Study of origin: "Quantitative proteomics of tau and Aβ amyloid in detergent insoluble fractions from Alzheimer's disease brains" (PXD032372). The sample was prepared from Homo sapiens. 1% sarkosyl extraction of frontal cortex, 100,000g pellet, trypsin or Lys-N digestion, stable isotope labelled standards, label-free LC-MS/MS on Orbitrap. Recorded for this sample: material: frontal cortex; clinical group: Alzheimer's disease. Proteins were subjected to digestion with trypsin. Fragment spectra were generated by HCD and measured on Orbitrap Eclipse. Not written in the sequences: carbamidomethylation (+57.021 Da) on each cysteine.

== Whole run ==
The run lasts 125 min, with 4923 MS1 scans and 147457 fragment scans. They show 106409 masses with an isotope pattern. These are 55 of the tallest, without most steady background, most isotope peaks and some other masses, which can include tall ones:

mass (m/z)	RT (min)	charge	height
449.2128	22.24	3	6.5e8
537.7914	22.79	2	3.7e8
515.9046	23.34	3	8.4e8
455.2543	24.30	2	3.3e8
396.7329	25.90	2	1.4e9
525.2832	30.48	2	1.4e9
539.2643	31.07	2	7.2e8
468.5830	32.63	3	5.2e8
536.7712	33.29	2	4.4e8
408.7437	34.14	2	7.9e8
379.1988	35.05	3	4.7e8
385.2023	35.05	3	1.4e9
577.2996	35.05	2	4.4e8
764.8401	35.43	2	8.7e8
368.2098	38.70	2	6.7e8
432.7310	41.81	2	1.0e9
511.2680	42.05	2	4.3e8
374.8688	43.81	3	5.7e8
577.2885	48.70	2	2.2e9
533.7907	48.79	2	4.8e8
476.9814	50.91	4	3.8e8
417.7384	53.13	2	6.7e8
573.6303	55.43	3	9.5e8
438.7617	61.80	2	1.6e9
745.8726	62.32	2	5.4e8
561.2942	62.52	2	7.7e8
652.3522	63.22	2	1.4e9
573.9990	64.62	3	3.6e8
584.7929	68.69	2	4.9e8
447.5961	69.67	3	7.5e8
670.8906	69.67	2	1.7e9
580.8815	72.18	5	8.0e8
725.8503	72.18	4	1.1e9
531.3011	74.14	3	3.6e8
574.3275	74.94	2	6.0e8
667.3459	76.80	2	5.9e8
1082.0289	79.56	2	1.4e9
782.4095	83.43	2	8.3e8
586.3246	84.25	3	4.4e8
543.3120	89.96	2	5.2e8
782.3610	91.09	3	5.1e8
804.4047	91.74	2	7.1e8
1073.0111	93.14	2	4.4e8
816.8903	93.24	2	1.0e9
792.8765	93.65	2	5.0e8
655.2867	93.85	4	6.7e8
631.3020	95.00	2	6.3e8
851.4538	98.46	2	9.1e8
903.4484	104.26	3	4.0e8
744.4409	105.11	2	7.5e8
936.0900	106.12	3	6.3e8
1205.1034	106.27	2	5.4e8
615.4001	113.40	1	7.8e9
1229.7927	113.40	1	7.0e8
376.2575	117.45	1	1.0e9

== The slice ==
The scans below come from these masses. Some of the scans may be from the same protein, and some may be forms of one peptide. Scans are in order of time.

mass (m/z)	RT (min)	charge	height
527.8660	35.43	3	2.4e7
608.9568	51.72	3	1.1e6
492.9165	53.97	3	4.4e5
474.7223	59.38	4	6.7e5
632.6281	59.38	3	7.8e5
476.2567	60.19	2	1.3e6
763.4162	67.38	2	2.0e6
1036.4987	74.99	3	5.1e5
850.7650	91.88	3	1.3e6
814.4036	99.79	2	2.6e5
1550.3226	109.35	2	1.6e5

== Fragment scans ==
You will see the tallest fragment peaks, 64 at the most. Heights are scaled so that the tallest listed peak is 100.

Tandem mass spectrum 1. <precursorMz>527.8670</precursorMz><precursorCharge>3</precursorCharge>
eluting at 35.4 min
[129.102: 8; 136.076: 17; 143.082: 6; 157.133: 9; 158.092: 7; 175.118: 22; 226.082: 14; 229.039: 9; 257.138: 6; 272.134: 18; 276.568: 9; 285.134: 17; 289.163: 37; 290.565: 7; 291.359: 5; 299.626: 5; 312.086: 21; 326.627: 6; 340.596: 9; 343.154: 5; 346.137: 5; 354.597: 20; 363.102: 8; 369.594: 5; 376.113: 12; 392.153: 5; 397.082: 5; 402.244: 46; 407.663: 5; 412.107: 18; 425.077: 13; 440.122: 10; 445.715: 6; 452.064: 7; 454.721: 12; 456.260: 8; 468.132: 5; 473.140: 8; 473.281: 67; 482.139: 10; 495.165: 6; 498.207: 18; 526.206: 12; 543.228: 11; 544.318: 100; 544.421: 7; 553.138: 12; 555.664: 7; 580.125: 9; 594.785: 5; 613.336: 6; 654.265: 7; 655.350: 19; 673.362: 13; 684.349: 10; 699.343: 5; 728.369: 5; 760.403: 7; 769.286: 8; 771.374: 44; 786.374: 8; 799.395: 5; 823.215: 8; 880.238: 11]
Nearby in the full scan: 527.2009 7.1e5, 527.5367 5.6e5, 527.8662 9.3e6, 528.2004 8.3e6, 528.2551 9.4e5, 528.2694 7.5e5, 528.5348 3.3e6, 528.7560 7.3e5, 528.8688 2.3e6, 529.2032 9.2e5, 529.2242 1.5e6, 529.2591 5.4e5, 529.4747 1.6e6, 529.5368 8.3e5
Labelled peaks: none made
What it could be: none found

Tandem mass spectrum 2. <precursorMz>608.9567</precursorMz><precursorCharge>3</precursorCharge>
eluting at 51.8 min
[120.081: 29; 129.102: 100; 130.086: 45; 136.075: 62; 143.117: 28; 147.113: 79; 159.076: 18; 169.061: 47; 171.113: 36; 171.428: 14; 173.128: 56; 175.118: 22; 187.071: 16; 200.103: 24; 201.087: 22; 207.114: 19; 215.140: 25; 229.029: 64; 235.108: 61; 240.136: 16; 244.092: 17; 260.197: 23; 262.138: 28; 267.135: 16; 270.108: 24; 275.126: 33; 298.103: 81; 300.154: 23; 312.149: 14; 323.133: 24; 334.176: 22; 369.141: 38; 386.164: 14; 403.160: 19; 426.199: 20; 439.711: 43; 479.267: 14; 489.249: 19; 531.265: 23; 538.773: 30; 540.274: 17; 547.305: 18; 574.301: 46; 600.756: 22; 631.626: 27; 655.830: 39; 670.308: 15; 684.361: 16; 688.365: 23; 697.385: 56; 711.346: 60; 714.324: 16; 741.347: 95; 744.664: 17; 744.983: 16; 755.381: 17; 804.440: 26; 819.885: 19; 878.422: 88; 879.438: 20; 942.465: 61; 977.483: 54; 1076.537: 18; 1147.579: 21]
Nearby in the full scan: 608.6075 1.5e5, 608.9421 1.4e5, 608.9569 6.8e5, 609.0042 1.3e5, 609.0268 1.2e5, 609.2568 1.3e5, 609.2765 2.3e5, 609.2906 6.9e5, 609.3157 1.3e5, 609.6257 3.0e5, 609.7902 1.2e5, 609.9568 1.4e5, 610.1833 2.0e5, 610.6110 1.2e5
Labelled peaks: 147.11 is y(1) +K, 260.20 is y(2) +I, 741.35 is y(6), 878.42 is y(7) +H, 439.71 is y(7)^2, 977.48 is y(8) +V, 489.25 is y(8)^2, 1076.54 is y(9) +V, 538.77 is y(9)^2, 1147.58 is y(10) +A, 574.30 is y(10)^2, 655.83 is y(11)^2 +Y, 755.38 is y(13)^2 +AQ, 819.89 is y(14)^2 +E, 187.07 is b(2) +EG, 129.10 is y(1)-H2O, 130.09 is y(1)-NH3, 711.35 is y(12)-NH3^2, 169.06 is b(2)-H2O, 298.10 is b(3)-H2O, 369.14 is b(4)-H2O, 159.08 is a(2), 143.12 is internal-AV-CO, 171.11 is internal-AV, 200.10 is internal-AQ, 201.09 is internal-EA, 207.11 is internal-YA-CO, 235.11 is internal-YA, 334.18 is internal-YAV, 386.16 is internal-GEAQ, 136.08 is imm Y
What it could be:
1) EGEAQYAVVHCTGYIK (prob. 0.99)

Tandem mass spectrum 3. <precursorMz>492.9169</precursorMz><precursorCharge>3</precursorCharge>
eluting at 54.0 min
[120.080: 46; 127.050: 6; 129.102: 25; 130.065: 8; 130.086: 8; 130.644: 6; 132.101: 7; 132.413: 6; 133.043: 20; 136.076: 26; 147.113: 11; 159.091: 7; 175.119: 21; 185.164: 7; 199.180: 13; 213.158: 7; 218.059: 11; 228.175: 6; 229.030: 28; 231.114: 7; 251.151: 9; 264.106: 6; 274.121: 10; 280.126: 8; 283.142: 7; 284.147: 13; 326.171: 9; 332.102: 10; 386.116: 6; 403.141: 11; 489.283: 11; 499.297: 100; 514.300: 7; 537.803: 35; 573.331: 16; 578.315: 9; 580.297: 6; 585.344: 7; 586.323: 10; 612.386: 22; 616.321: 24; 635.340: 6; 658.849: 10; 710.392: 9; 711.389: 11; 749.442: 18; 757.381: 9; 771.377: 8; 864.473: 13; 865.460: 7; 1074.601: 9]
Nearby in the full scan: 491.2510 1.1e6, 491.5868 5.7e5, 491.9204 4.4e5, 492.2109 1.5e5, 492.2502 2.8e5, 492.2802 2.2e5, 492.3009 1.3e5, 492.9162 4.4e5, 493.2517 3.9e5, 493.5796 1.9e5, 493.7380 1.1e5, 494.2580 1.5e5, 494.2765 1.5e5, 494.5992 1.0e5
Labelled peaks: 175.12 is y(1) +R, 499.30 is y(4) +PLN, 612.39 is y(5) +L, 749.44 is y(6) +H, 864.47 is y(7) +D, 489.28 is y(8)^2 +L, 1074.60 is y(9) +P, 537.80 is y(9)^2, 573.33 is y(10)^2 +A, 658.85 is y(12)^2 +GN, 218.06 is b(2) +CG, 332.10 is b(3) +N, 403.14 is b(4) +A, 386.12 is b(4)-NH3, 133.04 is a(1), 251.15 is internal-HL, 283.14 is internal-NAP, 326.17 is internal-PLD
What it could be:
1) CGNAPLDHLPLNR (prob. 0.99)

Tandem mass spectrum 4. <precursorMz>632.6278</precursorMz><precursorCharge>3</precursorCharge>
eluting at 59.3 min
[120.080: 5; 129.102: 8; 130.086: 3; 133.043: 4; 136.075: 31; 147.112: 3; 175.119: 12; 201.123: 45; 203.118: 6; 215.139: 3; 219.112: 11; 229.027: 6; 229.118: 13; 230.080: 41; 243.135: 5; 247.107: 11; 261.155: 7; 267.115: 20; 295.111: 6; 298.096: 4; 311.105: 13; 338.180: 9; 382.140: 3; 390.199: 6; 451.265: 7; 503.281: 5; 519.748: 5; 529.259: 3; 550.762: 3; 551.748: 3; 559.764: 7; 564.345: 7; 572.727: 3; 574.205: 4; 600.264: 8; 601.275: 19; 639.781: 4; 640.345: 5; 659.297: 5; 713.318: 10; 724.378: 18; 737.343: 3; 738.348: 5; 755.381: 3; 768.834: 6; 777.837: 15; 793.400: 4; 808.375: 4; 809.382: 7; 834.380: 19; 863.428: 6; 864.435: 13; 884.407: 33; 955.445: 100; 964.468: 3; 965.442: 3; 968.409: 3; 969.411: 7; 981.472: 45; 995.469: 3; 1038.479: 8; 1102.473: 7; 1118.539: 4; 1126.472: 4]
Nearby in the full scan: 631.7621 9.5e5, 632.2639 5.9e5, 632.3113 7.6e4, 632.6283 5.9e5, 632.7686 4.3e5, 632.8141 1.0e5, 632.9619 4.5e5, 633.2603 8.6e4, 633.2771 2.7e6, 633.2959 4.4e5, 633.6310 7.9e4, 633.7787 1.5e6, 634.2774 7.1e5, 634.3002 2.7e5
Labelled peaks: 175.12 is y(1) +R, 640.35 is y(5), 755.38 is y(6) +D, 884.41 is y(7) +E, 981.47 is y(8) +P, 1118.54 is y(9) +H, 559.76 is y(9)^2, 639.78 is y(10)^2 +C, 713.32 is y(11)^2 +F, 777.84 is y(12)^2 +E, 834.38 is y(13)^2 +L, 229.12 is b(2) +DI, 738.35 is y(6)-NH3, 550.76 is y(9)-H2O^2, 768.83 is y(12)-H2O^2, 201.12 is a(2), 390.20 is internal-LEF, 503.28 is internal-ILEF, 574.21 is internal-EFCH, 120.08 is imm F, 133.04 is imm C(cam)
What it could be:
1) DILEFCHPEDQSHLR (prob. 0.99)
Probably mixed in: YM(ox)ACCLLYR [z=2] - 311.11 is b(2), 338.18 is y(2), 382.14 is b(3), 451.27 is y(3), 564.35 is y(4), 724.38 is y(5), 955.45 is y(7), 1102.47 is y(8)

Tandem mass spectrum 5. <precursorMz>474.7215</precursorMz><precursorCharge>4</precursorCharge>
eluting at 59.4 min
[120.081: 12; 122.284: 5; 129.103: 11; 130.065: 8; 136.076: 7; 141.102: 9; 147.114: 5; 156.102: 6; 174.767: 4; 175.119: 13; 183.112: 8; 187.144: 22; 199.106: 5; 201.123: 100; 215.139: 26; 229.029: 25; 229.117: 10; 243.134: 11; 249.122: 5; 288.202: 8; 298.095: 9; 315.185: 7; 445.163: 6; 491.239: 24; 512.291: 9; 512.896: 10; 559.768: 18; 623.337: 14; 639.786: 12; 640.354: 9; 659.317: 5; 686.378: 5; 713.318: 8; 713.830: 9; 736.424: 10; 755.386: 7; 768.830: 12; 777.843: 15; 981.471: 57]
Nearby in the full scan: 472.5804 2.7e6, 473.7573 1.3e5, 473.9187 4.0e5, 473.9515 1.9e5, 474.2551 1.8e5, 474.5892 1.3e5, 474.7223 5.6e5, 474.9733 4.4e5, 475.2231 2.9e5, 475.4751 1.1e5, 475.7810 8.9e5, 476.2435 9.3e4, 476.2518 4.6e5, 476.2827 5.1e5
Same neutral mass as scan 4, in a different charge state and at about the same time. Shared peaks include that scan's y(1), y(5), y(6), y(8), y(9)^2, y(10)^2, y(11)^2 and y(12)^2.
Labelled peaks: 175.12 is y(1) +R, 288.20 is y(2) +L, 512.29 is y(4) +SH, 640.35 is y(5) +Q, 755.39 is y(6) +D, 981.47 is y(8) +PE, 491.24 is y(8)^2, 559.77 is y(9)^2 +H, 639.79 is y(10)^2 +C, 713.32 is y(11)^2 +F, 777.84 is y(12)^2 +E, 229.12 is b(2) +DI, 768.83 is y(12)-H2O^2, 201.12 is a(2), 215.14 is internal-LE-CO, 243.13 is internal-LE, 298.10 is internal-CH, 445.16 is internal-FCH, 120.08 is imm F
What it could be:
1) DILEFCHPEDQSHLR (prob. 0.99)

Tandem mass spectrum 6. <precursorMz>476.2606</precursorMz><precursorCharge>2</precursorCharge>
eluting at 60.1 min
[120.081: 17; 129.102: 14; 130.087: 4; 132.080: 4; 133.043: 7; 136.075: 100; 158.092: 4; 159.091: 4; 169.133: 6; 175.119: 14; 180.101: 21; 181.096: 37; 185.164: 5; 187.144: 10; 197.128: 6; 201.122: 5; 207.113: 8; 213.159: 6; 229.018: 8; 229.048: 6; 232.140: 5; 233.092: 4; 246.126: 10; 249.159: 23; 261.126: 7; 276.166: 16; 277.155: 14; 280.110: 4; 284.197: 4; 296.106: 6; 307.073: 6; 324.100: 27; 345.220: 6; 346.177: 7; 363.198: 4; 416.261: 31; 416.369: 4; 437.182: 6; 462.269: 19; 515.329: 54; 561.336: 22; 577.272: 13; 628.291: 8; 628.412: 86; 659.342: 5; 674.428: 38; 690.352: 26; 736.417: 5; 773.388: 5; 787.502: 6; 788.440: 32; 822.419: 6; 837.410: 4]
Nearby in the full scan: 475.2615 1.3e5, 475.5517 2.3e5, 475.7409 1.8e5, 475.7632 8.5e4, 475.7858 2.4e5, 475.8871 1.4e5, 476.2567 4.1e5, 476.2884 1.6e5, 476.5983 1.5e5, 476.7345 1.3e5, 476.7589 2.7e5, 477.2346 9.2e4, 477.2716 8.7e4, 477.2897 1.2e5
Labelled peaks: 175.12 is y(1) +R, 232.14 is y(2) +G, 345.22 is y(3) +I, 416.26 is y(4) +A, 515.33 is y(5) +V, 628.41 is y(6) +L, 788.44 is y(7) +C, 324.10 is b(2) +YC, 437.18 is b(3) +L, 158.09 is y(1)-NH3, 296.11 is a(2), 185.16 is internal-LV-CO, 213.16 is internal-LV, 284.20 is internal-LVA, 133.04 is imm C(cam), 136.08 is imm Y
What it could be:
1) YCLVAIGR (prob. 0.90)

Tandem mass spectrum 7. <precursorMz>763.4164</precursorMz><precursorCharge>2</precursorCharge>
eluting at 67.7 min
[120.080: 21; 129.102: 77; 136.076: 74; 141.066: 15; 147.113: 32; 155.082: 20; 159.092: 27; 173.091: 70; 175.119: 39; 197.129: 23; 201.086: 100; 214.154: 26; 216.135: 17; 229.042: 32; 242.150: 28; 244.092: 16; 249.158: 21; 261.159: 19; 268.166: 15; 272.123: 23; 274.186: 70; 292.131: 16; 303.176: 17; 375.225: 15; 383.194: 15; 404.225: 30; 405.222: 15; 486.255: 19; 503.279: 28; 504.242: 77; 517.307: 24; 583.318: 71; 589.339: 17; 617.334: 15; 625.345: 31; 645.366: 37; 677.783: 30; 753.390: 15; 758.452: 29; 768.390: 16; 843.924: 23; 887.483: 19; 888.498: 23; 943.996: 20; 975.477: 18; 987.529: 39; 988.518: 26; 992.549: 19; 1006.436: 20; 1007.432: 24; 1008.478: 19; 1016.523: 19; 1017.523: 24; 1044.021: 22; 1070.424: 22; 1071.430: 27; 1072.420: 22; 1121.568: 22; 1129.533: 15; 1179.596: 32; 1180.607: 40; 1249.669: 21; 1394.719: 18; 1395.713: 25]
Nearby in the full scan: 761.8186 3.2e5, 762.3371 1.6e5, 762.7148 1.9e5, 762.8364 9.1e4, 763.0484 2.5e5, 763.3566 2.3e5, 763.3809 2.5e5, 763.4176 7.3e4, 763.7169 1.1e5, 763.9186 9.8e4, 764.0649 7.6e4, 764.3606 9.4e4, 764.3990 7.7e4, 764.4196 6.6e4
Labelled peaks: none made
What it could be: no reliable match

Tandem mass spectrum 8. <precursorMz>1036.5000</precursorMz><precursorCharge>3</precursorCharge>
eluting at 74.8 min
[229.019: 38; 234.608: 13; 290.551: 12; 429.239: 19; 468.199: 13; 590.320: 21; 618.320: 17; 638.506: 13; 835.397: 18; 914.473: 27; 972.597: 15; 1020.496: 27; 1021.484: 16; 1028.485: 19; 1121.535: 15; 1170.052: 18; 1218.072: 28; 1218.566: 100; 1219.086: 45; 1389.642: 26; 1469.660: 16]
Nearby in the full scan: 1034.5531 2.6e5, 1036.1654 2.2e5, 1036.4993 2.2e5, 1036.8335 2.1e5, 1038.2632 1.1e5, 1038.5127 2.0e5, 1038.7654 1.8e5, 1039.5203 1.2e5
Labelled peaks: 590.32 is y(5), 835.40 is y(7) +NM, 1020.50 is y(9) +GQ, 1121.54 is y(10) +T, 1469.66 is y(14), 914.47 is b(9)
What it could be:
1) AFSSSVVHVPGVNDIQSSSSTGQNMSQISR with an M+1 precursor (prob. 0.60)

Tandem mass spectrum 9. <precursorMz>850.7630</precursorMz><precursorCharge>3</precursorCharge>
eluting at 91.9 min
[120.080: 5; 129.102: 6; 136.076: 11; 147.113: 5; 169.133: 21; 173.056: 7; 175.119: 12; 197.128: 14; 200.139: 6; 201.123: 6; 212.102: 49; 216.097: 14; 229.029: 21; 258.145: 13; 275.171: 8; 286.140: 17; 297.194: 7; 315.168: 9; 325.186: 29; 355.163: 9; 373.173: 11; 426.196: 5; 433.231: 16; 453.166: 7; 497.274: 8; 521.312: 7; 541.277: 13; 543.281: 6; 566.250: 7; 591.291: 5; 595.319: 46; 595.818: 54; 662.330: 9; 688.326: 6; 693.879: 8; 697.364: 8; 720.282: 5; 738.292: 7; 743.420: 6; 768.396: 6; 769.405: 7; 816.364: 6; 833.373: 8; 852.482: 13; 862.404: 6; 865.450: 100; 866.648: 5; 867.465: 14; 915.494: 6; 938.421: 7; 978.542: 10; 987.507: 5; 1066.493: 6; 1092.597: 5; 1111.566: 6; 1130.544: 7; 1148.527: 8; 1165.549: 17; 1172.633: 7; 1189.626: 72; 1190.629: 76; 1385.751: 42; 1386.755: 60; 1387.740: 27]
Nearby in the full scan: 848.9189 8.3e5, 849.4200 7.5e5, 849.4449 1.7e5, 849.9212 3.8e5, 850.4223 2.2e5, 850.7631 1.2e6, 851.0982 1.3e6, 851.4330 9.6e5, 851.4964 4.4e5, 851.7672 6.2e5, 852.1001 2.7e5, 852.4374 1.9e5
Labelled peaks: 147.11 is y(1) +K, 275.17 is y(3) +AG, 541.28 is y(5) +HE, 697.36 is y(7) +GV, 768.40 is y(8) +A, 865.45 is y(9) +P, 433.23 is y(9)^2, 978.54 is y(10) +L, 1092.60 is y(11) +N, 1189.63 is y(12) +P, 595.32 is y(12)^2, 1385.75 is y(14) +PV, 173.06 is b(2) +DG, 286.14 is b(3) +L, 373.17 is b(4) +S, 738.29 is b(7) +SYD, 938.42 is b(9) +LS, 1165.55 is b(11) +QV, 129.10 is y(1)-H2O, 355.16 is b(4)-H2O, 720.28 is b(7)-H2O, 833.37 is b(8)-H2O, 1148.53 is b(11)-NH3, 258.15 is a(3), 169.13 is internal-VP-CO, 197.13 is internal-VP, 201.12 is internal-LS, 212.10 is internal-PN, 216.10 is internal-SQ, 315.17 is internal-SQV, 325.19 is internal-QVP, 453.17 is internal-SSYD, 521.31 is internal-PVPNL, 591.29 is internal-PAGVHE, 136.08 is imm Y, 595.82 is y(12)^2 13C, 1190.63 is y(12) 13C, 1386.76 is y(14) 13C
What it could be:
1) DGLSSYDLSQVPVPNLPAGVHEAGK (prob. 0.99)

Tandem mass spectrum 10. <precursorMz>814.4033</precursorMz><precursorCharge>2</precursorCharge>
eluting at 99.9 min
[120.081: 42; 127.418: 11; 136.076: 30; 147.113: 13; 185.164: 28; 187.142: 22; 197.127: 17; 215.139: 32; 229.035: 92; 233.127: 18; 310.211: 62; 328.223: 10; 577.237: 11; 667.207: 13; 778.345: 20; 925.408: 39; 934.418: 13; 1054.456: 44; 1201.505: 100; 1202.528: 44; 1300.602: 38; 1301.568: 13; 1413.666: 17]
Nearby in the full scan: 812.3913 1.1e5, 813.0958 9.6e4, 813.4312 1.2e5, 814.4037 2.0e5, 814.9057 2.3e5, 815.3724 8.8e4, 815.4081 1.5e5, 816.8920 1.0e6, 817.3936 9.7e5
Labelled peaks: 147.11 is y(1) +K, 778.35 is y(6), 925.41 is y(7) +F, 1054.46 is y(8) +E, 1201.51 is y(9) +F, 1300.60 is y(10) +V, 1413.67 is y(11) +L, 215.14 is b(2) +LT, 328.22 is b(3) +L, 197.13 is b(2)-H2O, 310.21 is b(3)-H2O, 187.14 is a(2), 120.08 is imm F
What it could be:
1) LTLVFEFCDQDLK (prob. 0.99)

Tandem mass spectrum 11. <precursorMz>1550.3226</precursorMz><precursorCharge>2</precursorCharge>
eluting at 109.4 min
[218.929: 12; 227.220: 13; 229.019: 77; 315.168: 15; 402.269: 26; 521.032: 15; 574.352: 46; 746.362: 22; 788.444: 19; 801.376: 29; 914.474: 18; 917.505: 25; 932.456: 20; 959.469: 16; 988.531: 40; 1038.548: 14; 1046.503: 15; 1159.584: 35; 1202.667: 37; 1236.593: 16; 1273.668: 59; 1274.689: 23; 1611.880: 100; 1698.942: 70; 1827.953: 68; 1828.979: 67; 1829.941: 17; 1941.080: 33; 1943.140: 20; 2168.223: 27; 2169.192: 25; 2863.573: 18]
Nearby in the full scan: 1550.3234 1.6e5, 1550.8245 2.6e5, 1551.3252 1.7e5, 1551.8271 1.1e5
Labelled peaks: 402.27 is y(4), 574.35 is y(6) +TA, 788.44 is y(8) +DV, 917.51 is y(9) +E, 988.53 is y(10) +A, 1202.67 is y(12) +TL, 1273.67 is y(13) +A, 1611.88 is y(16) +PQL, 1698.94 is y(17) +S, 1827.95 is y(18) +E, 914.47 is y(18)^2, 1941.08 is y(19) +L, 2168.22 is y(21) +NL, 315.17 is b(3) +LSN, 932.46 is b(10), 1046.50 is b(11) +N, 1159.58 is b(12) +L, 801.38 is b(9)-H2O
What it could be:
1) LSNVSSSGSINLLESPQLATLAEDVTAALAK (prob. 0.90)

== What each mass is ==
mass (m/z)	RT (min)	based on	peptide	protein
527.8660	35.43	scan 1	unlabelled	-
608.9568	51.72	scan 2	EGEAQYAVVHCTGYIK	ARNT2
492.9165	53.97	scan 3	CGNAPLDHLPLNR	ARNT2
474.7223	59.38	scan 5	DILEFCHPEDQSHLR	ARNT2
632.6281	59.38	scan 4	DILEFCHPEDQSHLR	ARNT2
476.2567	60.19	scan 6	YCLVAIGR	ARNT2
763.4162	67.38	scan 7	unlabelled	-
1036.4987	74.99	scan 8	AFSSSVVHVPGVNDIQSSSSTGQNMSQISR with an M+1 precursor (uncertain)	ARNT2, if the peptide is right
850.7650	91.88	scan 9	DGLSSYDLSQVPVPNLPAGVHEAGK	ARNT2
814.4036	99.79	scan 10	LTLVFEFCDQDLK	CDK5
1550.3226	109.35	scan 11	LSNVSSSGSINLLESPQLATLAEDVTAALAK	MAP2

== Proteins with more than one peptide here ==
- Scans 2, 3, 4, 5, 6 and 9: 5 peptides of Aryl hydrocarbon receptor nuclear translocator 2 (ARNT2, Q9HBZ2). These scans cover residues 243-255, 272-287, 309-316, 369-383 and 454-478 of its 717 residues. Scan 8 may belong here too.